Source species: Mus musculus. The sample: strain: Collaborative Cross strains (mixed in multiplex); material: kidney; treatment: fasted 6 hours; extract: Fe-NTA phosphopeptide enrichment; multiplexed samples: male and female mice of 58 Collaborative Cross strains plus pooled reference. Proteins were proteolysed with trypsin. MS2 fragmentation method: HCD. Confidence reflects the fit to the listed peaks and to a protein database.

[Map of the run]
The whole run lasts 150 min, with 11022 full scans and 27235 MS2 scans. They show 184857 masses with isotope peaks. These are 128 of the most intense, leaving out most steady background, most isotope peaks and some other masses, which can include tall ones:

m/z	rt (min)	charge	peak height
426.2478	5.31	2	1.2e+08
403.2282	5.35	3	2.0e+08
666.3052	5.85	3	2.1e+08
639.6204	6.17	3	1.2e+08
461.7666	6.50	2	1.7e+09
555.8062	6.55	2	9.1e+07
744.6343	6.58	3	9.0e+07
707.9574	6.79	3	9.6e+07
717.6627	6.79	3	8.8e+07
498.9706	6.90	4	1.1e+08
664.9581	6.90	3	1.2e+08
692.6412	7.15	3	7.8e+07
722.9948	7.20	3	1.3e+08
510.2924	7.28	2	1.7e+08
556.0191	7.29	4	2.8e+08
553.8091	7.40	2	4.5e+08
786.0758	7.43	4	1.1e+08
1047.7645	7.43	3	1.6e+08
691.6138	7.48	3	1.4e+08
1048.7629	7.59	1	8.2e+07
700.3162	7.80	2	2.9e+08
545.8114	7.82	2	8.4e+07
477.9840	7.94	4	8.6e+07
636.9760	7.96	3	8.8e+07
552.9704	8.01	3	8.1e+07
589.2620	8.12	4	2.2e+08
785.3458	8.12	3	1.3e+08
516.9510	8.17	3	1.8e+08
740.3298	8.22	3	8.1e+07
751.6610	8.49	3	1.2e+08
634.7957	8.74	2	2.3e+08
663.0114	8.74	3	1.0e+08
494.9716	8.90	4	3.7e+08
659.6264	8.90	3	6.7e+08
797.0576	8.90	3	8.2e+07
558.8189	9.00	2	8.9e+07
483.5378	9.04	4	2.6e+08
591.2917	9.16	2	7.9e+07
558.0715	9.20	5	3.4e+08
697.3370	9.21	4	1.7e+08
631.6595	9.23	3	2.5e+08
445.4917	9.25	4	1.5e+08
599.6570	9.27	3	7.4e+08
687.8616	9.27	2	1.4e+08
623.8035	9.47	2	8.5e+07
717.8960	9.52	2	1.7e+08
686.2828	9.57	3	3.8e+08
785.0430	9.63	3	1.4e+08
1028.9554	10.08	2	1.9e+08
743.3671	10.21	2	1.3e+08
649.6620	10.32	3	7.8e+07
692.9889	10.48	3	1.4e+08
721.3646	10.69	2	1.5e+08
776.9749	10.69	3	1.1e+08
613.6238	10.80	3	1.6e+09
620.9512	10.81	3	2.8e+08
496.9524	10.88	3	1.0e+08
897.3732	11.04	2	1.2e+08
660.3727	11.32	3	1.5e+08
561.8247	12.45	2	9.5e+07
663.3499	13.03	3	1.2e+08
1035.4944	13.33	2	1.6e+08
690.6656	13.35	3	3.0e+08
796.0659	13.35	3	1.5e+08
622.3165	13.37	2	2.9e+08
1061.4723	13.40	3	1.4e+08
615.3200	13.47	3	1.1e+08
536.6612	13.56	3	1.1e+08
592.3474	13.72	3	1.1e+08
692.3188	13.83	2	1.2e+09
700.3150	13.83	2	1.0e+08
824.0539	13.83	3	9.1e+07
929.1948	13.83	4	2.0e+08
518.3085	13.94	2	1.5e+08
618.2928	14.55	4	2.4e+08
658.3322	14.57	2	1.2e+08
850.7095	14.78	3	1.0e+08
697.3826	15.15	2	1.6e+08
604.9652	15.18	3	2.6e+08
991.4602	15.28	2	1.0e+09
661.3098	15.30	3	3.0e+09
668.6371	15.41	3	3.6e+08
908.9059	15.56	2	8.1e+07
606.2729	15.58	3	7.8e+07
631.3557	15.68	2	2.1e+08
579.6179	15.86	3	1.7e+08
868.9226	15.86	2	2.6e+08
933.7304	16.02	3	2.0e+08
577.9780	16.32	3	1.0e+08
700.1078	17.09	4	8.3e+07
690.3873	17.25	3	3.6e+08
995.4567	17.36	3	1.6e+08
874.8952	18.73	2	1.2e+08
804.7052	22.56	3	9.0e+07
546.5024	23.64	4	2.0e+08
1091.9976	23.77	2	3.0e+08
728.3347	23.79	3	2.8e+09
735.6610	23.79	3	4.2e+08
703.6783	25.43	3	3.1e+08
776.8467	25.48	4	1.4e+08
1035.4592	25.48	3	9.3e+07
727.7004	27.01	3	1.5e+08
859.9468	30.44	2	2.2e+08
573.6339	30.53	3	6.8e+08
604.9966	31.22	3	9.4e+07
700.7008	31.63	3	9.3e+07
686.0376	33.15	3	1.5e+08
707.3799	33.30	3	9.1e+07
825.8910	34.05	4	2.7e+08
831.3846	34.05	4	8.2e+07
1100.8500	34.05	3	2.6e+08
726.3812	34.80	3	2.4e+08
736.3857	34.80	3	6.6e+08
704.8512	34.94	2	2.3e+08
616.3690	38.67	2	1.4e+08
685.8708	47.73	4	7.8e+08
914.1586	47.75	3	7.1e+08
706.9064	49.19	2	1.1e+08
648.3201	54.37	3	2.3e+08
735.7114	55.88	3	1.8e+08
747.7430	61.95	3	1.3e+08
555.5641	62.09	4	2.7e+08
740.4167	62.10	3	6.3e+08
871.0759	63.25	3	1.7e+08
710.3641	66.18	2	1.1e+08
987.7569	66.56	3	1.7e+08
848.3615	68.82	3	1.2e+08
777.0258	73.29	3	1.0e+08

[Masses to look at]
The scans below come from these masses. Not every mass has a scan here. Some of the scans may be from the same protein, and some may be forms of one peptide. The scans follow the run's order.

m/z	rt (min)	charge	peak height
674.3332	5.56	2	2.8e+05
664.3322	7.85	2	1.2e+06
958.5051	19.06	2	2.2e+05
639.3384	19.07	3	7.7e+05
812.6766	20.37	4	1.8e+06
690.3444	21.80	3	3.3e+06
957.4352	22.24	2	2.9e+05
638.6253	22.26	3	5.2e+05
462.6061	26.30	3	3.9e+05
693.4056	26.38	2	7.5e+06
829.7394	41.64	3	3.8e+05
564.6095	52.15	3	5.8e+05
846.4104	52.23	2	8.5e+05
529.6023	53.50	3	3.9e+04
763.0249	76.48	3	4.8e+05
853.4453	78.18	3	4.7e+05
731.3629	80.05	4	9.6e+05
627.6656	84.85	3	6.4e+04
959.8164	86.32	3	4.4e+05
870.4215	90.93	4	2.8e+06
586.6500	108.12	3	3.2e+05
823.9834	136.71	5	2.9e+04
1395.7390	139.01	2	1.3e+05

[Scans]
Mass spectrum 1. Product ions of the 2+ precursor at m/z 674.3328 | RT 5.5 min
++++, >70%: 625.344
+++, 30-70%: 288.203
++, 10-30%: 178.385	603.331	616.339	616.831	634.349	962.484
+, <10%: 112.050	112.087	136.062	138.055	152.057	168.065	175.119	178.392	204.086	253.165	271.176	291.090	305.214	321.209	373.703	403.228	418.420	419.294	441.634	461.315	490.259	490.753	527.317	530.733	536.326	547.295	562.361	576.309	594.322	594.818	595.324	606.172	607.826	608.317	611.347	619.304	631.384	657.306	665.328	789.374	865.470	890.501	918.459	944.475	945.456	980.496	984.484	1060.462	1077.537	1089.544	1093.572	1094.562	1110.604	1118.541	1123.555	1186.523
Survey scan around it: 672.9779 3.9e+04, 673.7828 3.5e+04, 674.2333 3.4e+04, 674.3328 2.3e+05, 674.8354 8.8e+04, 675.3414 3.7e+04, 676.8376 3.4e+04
Peaks accounted for:
175.119,y1 +R
288.203,y2 +L
403.228,y3 +D
619.304,y5 +SE
461.315,b1 +[TMTpro]-R
562.361,b2 +T
1060.462,b6
530.733,b6 2+
271.176,y2-NH3
789.374,y7-H3PO4
631.384,b3-H3PO4
962.484,b6-H3PO4
625.344,precursor-H3PO4 2+
665.328,precursor-H2O 2+
112.087,immonium R-NH3
305.214,cleaved tag
Proposed sequence: [TMTpro]-RTS[Phospho]SEDLR (0.90)
Protein: SLAIN motif-containing protein 2 (Slain2, Q8CI08)

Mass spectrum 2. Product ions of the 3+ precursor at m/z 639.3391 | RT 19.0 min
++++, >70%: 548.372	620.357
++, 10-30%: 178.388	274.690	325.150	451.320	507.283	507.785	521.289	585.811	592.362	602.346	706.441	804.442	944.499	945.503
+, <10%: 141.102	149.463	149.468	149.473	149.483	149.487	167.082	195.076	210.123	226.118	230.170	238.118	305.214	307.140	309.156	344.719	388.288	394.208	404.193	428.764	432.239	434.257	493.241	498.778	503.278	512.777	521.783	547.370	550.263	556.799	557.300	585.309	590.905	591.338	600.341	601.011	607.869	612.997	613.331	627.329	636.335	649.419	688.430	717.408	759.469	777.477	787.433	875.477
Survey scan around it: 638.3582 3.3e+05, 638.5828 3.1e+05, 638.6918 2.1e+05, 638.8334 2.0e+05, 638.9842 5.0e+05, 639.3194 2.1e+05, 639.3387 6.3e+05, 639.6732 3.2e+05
Peaks accounted for:
451.320,y1 +K[TMTpro]
548.372,y2 +P
274.690,y2 2+
649.419,y3 +T
706.441,y4 +G
777.477,y5 +A
434.257,b1 +[TMTpro]-E
521.289,b2 +S
620.357,b3 +V
717.408,b4 +P
804.442,b5 +S
875.477,b6 +A
688.430,y4-H2O
344.719,y4-H2O 2+
759.469,y5-H2O
428.764,y6-H2O 2+
503.278,b2-H2O
602.346,b3-H2O
944.499,b7-H3PO4
592.362,a3
226.118,internal PAG
305.214,cleaved tag
945.503,b7-H3PO4 isotope
Proposed sequence: [TMTpro]-ESVPSAS[Phospho]PAGTPK[TMTpro] (0.98)
Protein: Vacuolar protein sorting 13D (Vps13d, B1ART2)

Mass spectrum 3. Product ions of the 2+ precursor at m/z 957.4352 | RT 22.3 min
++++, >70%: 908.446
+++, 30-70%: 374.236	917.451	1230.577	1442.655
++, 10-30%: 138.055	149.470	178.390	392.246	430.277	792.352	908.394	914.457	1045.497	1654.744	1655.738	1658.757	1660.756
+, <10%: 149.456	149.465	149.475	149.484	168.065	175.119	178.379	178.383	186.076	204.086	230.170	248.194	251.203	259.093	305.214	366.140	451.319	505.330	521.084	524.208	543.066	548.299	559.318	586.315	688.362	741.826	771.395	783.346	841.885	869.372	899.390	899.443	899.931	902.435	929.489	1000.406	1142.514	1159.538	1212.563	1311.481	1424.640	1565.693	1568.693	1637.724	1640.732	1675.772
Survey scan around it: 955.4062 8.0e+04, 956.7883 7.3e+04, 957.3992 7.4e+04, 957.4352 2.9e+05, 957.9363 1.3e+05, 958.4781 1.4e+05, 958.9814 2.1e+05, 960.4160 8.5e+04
Peaks accounted for:
175.119,y1 +R
430.277,y4 +GVV
559.318,y5 +E
688.362,y6 +E
914.457,y8 +PE
1045.497,y9 +M
1159.538,y10 +N
1230.577,y11 +A
1442.655,y13 +PD
869.372,b5
1000.406,b6 +M
1142.514,y10-NH3
1212.563,y11-H2O
1424.640,y13-H2O
586.315,b3-H3PO4
771.395,b5-H3PO4
902.435,b6-H3PO4
908.446,precursor-H3PO4 2+
259.093,internal EE
305.214,cleaved tag
Proposed sequence: [TMTpro]-S[Phospho]PDANMPEEEGVVR (0.99)
Protein: CapZ-interacting protein (Rcsd1, Q3UZA1)

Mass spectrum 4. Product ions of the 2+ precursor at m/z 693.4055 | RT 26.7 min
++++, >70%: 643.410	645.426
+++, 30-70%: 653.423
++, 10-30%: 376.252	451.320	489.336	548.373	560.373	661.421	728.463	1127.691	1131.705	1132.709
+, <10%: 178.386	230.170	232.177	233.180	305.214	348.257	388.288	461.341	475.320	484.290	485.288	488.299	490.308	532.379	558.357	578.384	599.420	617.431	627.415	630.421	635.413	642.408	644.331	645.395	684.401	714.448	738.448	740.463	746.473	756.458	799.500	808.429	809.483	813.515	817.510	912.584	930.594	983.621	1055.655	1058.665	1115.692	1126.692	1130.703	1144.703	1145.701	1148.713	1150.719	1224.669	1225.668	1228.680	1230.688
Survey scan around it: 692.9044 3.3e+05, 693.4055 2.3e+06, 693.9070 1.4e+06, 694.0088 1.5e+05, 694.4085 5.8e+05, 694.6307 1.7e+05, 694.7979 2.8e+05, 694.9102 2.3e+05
Peaks accounted for:
451.320,y1 +K[TMTpro]
548.373,y2 +P
645.426,y3 +P
376.252,b1 +[TMTpro]-A
489.336,b2 +L
560.373,b3 +A
627.415,y3-H2O
728.463,y4-H3PO4
808.429,y4-H2O
799.500,y5-H3PO4
912.584,y6-H3PO4
643.410,b4-H3PO4
740.463,b5-H3PO4
348.257,a1
461.341,a2
532.379,a3
684.401,precursor-H2O 2+
305.214,cleaved tag
Proposed sequence: [TMTpro]-ALAT[Phospho]PPK[TMTpro] (0.99)
Protein: PDZ and LIM domain protein 2 (Pdlim2, Q8R1G6)

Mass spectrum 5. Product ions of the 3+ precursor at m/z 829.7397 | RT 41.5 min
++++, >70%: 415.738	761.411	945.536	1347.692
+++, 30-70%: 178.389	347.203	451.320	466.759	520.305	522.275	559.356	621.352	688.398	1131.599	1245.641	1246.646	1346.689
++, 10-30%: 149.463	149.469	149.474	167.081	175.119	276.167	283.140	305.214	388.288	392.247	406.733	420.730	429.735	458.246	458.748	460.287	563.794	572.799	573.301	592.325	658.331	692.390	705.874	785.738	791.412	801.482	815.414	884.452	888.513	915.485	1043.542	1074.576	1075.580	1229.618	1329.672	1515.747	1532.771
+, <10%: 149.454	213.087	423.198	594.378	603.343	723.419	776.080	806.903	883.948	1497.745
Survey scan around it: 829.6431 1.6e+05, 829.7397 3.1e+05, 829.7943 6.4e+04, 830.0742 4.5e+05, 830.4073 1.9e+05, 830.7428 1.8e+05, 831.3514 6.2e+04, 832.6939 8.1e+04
Peaks accounted for:
175.119,y1 +R
276.167,y2 +T
347.203,y3 +A
460.287,y4 +L
559.356,y5 +V
688.398,y6 +E
801.482,y7 +L
888.513,y8 +S
945.536,y9 +G
1074.576,y10 +E
1131.599,y11 +G
1245.641,y12 +N
1346.689,y13 +T
392.247,b1 +[TMTpro]-S
520.305,b2 +Q
621.352,b3 +T
692.390,b4 +A
1329.672,y13-NH3
603.343,b3-H2O
761.411,b5-H3PO4
915.485,b7-H3PO4
1043.542,b8-H3PO4
283.140,internal PGQ
305.214,cleaved tag
1075.580,y10 isotope
1246.646,y12 isotope
Proposed sequence: [TMTpro]-SQTAS[Phospho]PGQTNGEGSLEVLATR (0.99)
Protein: PDZ and LIM domain protein 2 (Pdlim2, Q8R1G6)

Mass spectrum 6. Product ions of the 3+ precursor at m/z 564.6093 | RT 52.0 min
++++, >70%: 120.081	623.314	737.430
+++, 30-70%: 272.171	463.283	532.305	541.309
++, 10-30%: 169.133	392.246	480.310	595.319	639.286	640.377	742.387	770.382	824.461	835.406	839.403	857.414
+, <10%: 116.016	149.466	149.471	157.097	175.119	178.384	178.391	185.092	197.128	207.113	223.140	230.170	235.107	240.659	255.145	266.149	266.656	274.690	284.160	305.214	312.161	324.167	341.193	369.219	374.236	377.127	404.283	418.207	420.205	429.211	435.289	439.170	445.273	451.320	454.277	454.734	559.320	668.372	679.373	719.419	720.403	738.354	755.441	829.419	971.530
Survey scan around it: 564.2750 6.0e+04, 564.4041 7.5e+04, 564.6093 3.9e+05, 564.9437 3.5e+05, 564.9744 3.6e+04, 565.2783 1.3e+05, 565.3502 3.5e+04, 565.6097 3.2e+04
Peaks accounted for:
175.119,y1 +R
272.171,y2 +P
439.170,y3 +S[Phospho]
639.286,y5 +SL
738.354,y6 +V
835.406,y7 +P
418.207,y7 2+
392.246,b1 +[TMTpro]-S
463.283,b2 +A
623.314,b3 +C[Carbamidomethyl]
770.382,b4 +F
857.414,b5 +S
255.145,y2-NH3
341.193,y3-H3PO4
454.277,y4-H3PO4
541.309,y5-H3PO4
640.377,y6-H3PO4
737.430,y7-H3PO4
369.219,y7-H3PO4 2+
824.461,y8-H3PO4
971.530,y9-H3PO4
445.273,b2-H2O
839.403,b5-H2O
435.289,a2
595.319,a3
742.387,a4
829.419,a5
157.097,internal SP-CO
169.133,internal PV-CO
185.092,internal SP
197.128,internal PV
207.113,internal FS-CO
235.107,internal FS
266.149,internal SPV-H2O
284.160,internal SPV
120.081,immonium F
305.214,cleaved tag
Proposed sequence: [TMTpro]-SAC[Carbamidomethyl]FSPVSLS[Phospho]PR (0.99)
Protein: PDZ and LIM domain protein 2 (Pdlim2, Q8R1G6)

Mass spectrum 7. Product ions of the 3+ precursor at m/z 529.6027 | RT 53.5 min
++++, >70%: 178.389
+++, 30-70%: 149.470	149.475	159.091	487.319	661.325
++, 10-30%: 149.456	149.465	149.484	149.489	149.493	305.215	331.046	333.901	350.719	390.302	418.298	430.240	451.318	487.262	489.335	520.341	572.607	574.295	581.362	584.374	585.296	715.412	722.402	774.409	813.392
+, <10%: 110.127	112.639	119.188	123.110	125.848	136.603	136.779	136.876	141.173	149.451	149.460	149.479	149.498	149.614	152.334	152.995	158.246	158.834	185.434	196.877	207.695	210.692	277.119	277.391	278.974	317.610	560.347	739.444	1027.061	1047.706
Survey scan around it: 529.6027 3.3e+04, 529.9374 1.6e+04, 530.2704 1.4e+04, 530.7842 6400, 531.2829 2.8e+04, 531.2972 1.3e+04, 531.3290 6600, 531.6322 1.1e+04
Peaks accounted for:
430.240,y4
487.262,y5 +G
574.295,y6 +S
661.325,y7 +S
774.409,y8 +L
585.296,b2 +[TMTpro]-S[Phospho]L
813.392,b4 +PM
487.319,b2-H3PO4
584.374,b3-H3PO4
715.412,b4-H3PO4
305.215,cleaved tag
Proposed sequence: [TMTpro]-S[Phospho]LPMLSSGPTGR (0.98)
Protein: Bromo adjacent homology domain-containing 1 protein (Bahd1, Q497V6)

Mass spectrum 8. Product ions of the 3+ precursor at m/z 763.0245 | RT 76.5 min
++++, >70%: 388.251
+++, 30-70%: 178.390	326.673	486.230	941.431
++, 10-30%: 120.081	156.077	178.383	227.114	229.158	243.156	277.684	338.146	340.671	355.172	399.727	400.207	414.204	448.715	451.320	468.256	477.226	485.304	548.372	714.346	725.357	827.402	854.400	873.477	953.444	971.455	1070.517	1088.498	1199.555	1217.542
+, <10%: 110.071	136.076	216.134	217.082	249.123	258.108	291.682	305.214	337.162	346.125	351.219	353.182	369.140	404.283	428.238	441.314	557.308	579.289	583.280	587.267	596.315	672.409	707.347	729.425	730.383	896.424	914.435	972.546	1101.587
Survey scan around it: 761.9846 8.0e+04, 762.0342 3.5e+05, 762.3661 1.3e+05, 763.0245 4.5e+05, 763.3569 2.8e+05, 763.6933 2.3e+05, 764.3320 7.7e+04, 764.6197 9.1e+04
Peaks accounted for:
156.077,y1 +H
227.114,y2 +A
355.172,y3 +Q
468.256,y4 +L
596.315,y5 +Q
725.357,y6 +E
854.400,y7 +E
941.431,y8 +S
1088.498,y9 +F
1217.542,y10 +E
486.230,b1 +[TMTpro]-T[Phospho]
583.280,b2 +P
827.402,b4 +PF
914.435,b5 +S
971.455,b6 +G
1070.517,b7 +V
337.162,y3-H2O
338.146,y3-NH3
579.289,y5-NH3
707.347,y6-H2O
485.304,b2-H3PO4
729.425,b4-H3PO4
896.424,b5-H2O
873.477,b6-H3PO4
953.444,b6-H2O
972.546,b7-H3PO4
1101.587,b8-H3PO4
217.082,internal SE
258.108,internal EQ
346.125,internal SEE
110.071,immonium H
120.081,immonium F
305.214,cleaved tag
Proposed sequence: [TMTpro]-T[Phospho]PPFSGVEFSEEQLQAH (0.99)
Protein: Vacuolar protein sorting 13D (Vps13d, B1ART2)

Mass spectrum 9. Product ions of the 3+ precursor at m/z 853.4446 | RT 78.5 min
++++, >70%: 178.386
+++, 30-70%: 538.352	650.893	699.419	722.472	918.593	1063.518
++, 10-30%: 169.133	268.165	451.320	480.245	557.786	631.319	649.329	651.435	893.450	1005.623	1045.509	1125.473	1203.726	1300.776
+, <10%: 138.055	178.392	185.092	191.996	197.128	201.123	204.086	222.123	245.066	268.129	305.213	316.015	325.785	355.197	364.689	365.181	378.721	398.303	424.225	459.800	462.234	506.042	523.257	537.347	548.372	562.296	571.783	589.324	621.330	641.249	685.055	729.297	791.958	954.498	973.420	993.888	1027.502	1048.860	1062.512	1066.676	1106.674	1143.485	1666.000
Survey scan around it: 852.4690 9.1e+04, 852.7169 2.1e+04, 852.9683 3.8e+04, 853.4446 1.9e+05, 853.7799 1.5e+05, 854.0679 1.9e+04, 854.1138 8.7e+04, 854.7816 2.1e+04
Peaks accounted for:
451.320,y1 +K[TMTpro]
538.352,y2 +S
651.435,y3 +L
722.472,y4 +A
918.593,y6 +PV
459.800,y6 2+
1005.623,y7 +S
1106.674,y8 +T
1203.726,y9 +P
1300.776,y10 +P
650.893,y10 2+
699.419,y11 2+ +P
562.296,b2 +[TMTpro]-PC[Carbamidomethyl]
729.297,b3 +S[Phospho]
973.420,b5 +PF
631.319,b3-H3PO4
1063.518,b7-H3PO4
1143.485,b7-H2O
169.133,internal PV-CO
185.092,internal SP
197.128,internal PV
201.123,internal LS
268.165,internal PVA
355.197,internal SPVA
480.245,internal PPPTS
305.213,cleaved tag
Proposed sequence: [TMTpro]-PC[Carbamidomethyl]S[Phospho]PFSTPPPTSPVALSK[TMTpro] (0.70); else [TMTpro]-PC[Carbamidomethyl]SPFS[Phospho]TPPPTSPVALSK[TMTpro] (0.20); else [TMTpro]-PC[Carbamidomethyl]SPFST[Phospho]PPPTSPVALSK[TMTpro] (0.10)
The fragments leave the site open.
Protein: PDZ and LIM domain protein 2 (Pdlim2, Q8R1G6)

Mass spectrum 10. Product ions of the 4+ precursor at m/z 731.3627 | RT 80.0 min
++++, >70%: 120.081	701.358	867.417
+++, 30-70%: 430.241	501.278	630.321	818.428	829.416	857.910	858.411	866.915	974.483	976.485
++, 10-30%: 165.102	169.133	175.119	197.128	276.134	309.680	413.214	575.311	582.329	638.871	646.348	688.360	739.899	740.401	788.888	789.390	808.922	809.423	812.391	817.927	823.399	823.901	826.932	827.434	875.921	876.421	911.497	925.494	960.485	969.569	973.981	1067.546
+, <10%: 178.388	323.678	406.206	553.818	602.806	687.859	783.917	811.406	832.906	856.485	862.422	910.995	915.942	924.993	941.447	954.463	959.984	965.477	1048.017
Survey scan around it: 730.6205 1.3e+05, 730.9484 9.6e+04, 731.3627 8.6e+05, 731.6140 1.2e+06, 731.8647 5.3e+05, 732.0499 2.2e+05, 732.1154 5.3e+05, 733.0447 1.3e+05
Peaks accounted for:
175.119,y1 +R
430.241,y4 +PSA
501.278,y5 +A
630.321,y6 +E
701.358,y7 +A
829.416,y8 +Q
976.485,y9 +F
954.463,b6
1067.546,b7 +I
602.806,b8 2+ +H
687.859,b10 2+ +GL
788.888,b12 2+ +SD
875.921,b14 2+ +SS
973.981,b16 2+ +PV
413.214,y4-NH3
811.406,y8-H2O
812.391,y8-NH3
406.206,y8-H2O 2+
575.311,b3-H3PO4
646.348,b4-H3PO4
856.485,b6-H3PO4
969.569,b7-H3PO4
553.818,b8-H3PO4 2+
582.329,b9-H3PO4 2+
638.871,b10-H3PO4 2+
739.899,b12-H3PO4 2+
826.932,b14-H3PO4 2+
866.915,b14-H2O 2+
915.942,b15-NH3 2+
924.993,b16-H3PO4 2+
169.133,internal PV-CO
197.128,internal PV
276.134,internal FQ
120.081,immonium F
688.360,b10 2+ isotope
740.401,b12-H3PO4 2+ isotope
789.390,b12 2+ isotope
827.434,b14-H3PO4 2+ isotope
867.417,b14-H2O 2+ isotope
876.421,b14 2+ isotope
974.483,b16 2+ isotope
Proposed sequence: [TMTpro]-SNS[Phospho]APLIHGLSDSSPVFQAEAPSAR (0.55); else [TMTpro]-S[Phospho]NSAPLIHGLSDSSPVFQAEAPSAR (0.40)
The fragments leave the site open.
Protein: P2R1A-PPP2R2A-interacting phosphatase regulator 1 (Pabir1, Q9DB52)

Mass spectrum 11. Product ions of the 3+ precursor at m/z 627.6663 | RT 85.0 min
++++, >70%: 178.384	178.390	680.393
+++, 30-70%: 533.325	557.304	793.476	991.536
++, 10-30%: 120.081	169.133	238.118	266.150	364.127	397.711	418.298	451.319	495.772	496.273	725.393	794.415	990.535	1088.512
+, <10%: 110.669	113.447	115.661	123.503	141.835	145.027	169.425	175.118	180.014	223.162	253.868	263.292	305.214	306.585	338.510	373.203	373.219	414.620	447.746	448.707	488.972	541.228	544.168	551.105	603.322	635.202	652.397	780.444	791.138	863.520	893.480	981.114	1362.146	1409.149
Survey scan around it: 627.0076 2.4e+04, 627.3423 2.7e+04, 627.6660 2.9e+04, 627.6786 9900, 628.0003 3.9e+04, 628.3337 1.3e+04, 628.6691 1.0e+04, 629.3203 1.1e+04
Peaks accounted for:
175.118,y1 +R
373.219,y3 +PT
557.304,y5 +PS
725.393,y7 +PA
1088.512,y10 +PVS[Phospho]
418.298,b1 +[TMTpro]-I
533.325,b2 +D
680.393,b3 +F
793.476,b4 +I
794.415,y8-H3PO4
397.711,y8-H3PO4 2+
893.480,y9-H3PO4
990.535,y10-H3PO4
495.772,y10-H3PO4 2+
652.397,a3
266.150,internal PAP
364.127,internal PVS[Phospho]
120.081,immonium F
305.214,cleaved tag
Proposed sequence: [TMTpro]-IDFIPVS[Phospho]PAPSPTR (0.99)
Protein: P2R1A-PPP2R2A-interacting phosphatase regulator 1 (Pabir1, Q9DB52)

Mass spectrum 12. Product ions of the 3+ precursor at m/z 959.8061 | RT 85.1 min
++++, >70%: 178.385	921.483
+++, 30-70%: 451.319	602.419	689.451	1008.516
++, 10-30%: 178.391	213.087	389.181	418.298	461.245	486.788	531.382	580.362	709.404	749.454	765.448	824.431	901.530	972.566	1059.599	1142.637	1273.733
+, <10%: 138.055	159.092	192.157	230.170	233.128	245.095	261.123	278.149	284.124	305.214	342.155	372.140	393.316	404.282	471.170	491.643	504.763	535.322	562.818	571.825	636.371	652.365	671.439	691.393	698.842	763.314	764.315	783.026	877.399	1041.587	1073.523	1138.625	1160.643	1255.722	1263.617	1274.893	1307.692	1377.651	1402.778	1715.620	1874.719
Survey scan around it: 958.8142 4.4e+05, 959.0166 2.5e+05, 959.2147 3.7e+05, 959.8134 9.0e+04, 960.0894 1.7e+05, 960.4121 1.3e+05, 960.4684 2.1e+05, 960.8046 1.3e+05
Peaks accounted for:
451.319,y1 +K[TMTpro]
580.362,y2 +E
709.404,y3 +E
824.431,y4 +D
921.483,y5 +P
461.245,y5 2+
1008.516,y6 +S
504.763,y6 2+
418.298,b1 +[TMTpro]-L
531.382,b2 +L
602.419,b3 +A
689.451,b4 +S
901.530,b6 +PD
972.566,b7 +A
1059.599,b8 +S
1160.643,b9 +T
1273.733,b10 +L
1402.778,b11 +E
691.393,y3-H2O
1263.617,y8-H3PO4
1377.651,y9-H3PO4
671.439,b4-H2O
1041.587,b8-H2O
1142.637,b9-H2O
1255.722,b10-H2O
213.087,internal PD
284.124,internal PDA
471.170,internal PDEE
159.092,immonium W
305.214,cleaved tag
Proposed sequence: [TMTpro]-LLASPDASTLENS[Phospho]WSPDEEK[TMTpro] (0.90); else [TMTpro]-LLASPDASTLENSWS[Phospho]PDEEK[TMTpro] (0.10)
The fragments leave the site open.
Protein: V-type proton ATPase subunit a (Tcirg1, Q91W06)

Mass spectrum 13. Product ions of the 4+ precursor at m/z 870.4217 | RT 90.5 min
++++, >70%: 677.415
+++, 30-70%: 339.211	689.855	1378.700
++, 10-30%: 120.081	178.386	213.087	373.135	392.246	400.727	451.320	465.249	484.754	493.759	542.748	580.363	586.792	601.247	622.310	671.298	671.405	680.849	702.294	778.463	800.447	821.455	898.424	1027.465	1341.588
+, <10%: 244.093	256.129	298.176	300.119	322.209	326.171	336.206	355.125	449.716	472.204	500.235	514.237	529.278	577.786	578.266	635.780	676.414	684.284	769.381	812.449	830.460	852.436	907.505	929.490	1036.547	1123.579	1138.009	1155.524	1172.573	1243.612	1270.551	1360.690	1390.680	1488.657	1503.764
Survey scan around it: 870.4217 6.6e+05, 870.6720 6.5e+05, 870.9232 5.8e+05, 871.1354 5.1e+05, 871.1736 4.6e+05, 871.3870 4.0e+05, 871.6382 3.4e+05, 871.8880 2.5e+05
Peaks accounted for:
451.320,y1 +K[TMTpro]
580.363,y2 +E
677.415,y3 +P
339.211,y3 2+
778.463,y4 +T
907.505,y5 +E
1036.547,y6 +E
1123.579,y7 +S
1378.700,y10 +PGT
689.855,y10 2+
852.436,y13 2+ +PDI
392.246,b1 +[TMTpro]-S
769.381,b4 +PS[Phospho]L
898.424,b5 +E
1027.465,b6 +E
1155.524,b8 +GA
1270.551,b9 +D
1341.588,b10 +A
1488.657,b11 +F
1360.690,y10-H2O
680.849,y10-H2O 2+
671.405,b4-H3PO4
800.447,b5-H3PO4
929.490,b6-H3PO4
1172.573,b9-H3PO4
1243.612,b10-H3PO4
1390.680,b11-H3PO4
1503.764,b12-H3PO4
213.087,internal PD
244.093,internal GAD
256.129,internal PGT
300.119,internal SPD
326.171,internal PDI
373.135,internal EGAD
472.204,internal PGTSE
601.247,internal PGTSEE
120.081,immonium F
Proposed sequence: [TMTpro]-SPS[Phospho]LEEGADAFISSPDIPGTSEETPEK[TMTpro] (0.70); else [TMTpro]-S[Phospho]PSLEEGADAFISSPDIPGTSEETPEK[TMTpro] (0.25)
The fragments leave the site open.
Protein: Large neutral amino acids transporter small subunit 3 (Slc43a1, Q8BSM7)

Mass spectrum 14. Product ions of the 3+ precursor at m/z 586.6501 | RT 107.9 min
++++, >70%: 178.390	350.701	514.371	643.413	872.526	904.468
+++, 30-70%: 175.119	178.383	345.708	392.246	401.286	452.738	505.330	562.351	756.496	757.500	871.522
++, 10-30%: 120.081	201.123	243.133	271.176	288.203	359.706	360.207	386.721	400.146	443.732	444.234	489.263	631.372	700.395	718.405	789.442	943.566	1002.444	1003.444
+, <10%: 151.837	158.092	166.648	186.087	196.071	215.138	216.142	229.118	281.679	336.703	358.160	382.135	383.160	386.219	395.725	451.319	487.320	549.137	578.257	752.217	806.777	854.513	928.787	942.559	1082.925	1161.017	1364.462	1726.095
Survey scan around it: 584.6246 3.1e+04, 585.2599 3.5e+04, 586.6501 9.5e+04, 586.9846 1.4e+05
Peaks accounted for:
175.119,y1 +R
288.203,y2 +L
401.286,y3 +L
514.371,y4 +L
643.413,y5 +E
756.496,y6 +L
871.522,y7 +D
942.559,y8 +A
392.246,b1 +[TMTpro]-S
505.330,b2 +L
562.351,b3 +G
1002.444,b7
158.092,y1-NH3
271.176,y2-NH3
487.320,b2-H2O
631.372,b4-H3PO4
718.405,b5-H3PO4
789.442,b6-H3PO4
904.468,b7-H3PO4
201.123,internal DL-CO
215.138,internal LE-CO
229.118,internal DL
243.133,internal LE
358.160,internal DLE
1003.444,b7 isotope
Proposed sequence: [TMTpro]-SLGS[Phospho]SADLELLLR (0.80); else [TMTpro]-SLGSS[Phospho]ADLELLLR (0.20)
The fragments leave the site open.
Protein: Solute carrier family 35 member C2 (Slc35c2, Q8VCX2)

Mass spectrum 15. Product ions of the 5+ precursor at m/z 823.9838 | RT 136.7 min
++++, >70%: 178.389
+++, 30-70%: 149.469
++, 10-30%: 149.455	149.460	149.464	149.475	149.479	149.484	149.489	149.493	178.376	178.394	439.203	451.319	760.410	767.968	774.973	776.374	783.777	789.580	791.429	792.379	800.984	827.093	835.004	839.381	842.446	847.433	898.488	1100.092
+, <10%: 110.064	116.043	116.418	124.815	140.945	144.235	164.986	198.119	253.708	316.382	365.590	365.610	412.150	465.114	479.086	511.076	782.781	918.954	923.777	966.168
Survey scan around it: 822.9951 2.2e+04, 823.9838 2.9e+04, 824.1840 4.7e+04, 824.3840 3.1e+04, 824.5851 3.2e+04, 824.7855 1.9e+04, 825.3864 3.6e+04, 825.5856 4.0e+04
Peaks accounted for: nothing assigned
Proposed sequence: no reliable match

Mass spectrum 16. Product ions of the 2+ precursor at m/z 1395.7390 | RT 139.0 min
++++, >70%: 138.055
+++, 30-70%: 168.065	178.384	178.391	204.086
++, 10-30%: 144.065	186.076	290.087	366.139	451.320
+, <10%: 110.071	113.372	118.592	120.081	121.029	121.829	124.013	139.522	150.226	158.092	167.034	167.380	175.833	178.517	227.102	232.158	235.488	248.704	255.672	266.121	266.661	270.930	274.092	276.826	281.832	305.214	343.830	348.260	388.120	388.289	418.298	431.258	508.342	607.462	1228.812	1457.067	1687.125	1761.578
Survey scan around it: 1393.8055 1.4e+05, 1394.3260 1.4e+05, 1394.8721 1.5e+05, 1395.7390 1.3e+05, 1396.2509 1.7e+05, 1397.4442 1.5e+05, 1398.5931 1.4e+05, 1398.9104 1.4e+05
Peaks accounted for: nothing assigned
Proposed sequence: none found

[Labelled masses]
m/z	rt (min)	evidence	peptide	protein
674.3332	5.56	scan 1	[TMTpro]-RTS[Phospho]SEDLR	Slain2
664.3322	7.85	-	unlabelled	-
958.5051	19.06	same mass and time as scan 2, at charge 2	[TMTpro]-ESVPSAS[Phospho]PAGTPK[TMTpro]	Vps13d
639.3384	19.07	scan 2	[TMTpro]-ESVPSAS[Phospho]PAGTPK[TMTpro]	Vps13d
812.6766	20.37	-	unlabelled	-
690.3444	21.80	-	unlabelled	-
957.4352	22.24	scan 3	[TMTpro]-S[Phospho]PDANMPEEEGVVR	Rcsd1
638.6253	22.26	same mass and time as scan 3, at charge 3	[TMTpro]-S[Phospho]PDANMPEEEGVVR	Rcsd1
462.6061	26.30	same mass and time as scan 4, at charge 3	[TMTpro]-ALAT[Phospho]PPK[TMTpro]	Pdlim2
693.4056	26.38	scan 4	[TMTpro]-ALAT[Phospho]PPK[TMTpro]	Pdlim2
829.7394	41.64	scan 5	[TMTpro]-SQTAS[Phospho]PGQTNGEGSLEVLATR	Pdlim2
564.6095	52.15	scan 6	[TMTpro]-SAC[Carbamidomethyl]FSPVSLS[Phospho]PR	Pdlim2
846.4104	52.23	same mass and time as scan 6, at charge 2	[TMTpro]-SAC[Carbamidomethyl]FSPVSLS[Phospho]PR	Pdlim2
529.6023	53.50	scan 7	[TMTpro]-S[Phospho]LPMLSSGPTGR	Bahd1
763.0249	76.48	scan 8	[TMTpro]-T[Phospho]PPFSGVEFSEEQLQAH	Vps13d
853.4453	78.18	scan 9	[TMTpro]-PC[Carbamidomethyl]S[Phospho]PFSTPPPTSPVALSK[TMTpro] (site uncertain)	Pdlim2
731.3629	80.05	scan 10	[TMTpro]-SNS[Phospho]APLIHGLSDSSPVFQAEAPSAR (site uncertain)	Pabir1
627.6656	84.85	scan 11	[TMTpro]-IDFIPVS[Phospho]PAPSPTR	Pabir1
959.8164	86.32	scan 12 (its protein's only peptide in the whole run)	[TMTpro]-LLASPDASTLENS[Phospho]WSPDEEK[TMTpro] (site uncertain)	Tcirg1 (rests on one peptide)
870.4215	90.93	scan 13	[TMTpro]-SPS[Phospho]LEEGADAFISSPDIPGTSEETPEK[TMTpro] (site uncertain)	Slc43a1
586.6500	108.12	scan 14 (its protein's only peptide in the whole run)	[TMTpro]-SLGS[Phospho]SADLELLLR (site uncertain)	Slc35c2 (rests on one peptide)
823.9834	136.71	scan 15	unlabelled	-
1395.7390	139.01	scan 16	unlabelled	-

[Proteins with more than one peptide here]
- Scans 2 and 8: 2 peptides of Vacuolar protein sorting 13D (Vps13d, B1ART2). These scans cover residues 792-808 and 2074-2086 of its 4390 residues.
- Scans 4, 5, 6 and 9: 4 peptides of PDZ and LIM domain protein 2 (Pdlim2, Q8R1G6). These scans cover residues 83-103, 120-149 and 273-279 of its 349 residues.
- Scans 10 and 11: 2 peptides of P2R1A-PPP2R2A-interacting phosphatase regulator 1 (Pabir1, Q9DB52). These scans cover residues 32-56 and 134-147 of its 284 residues.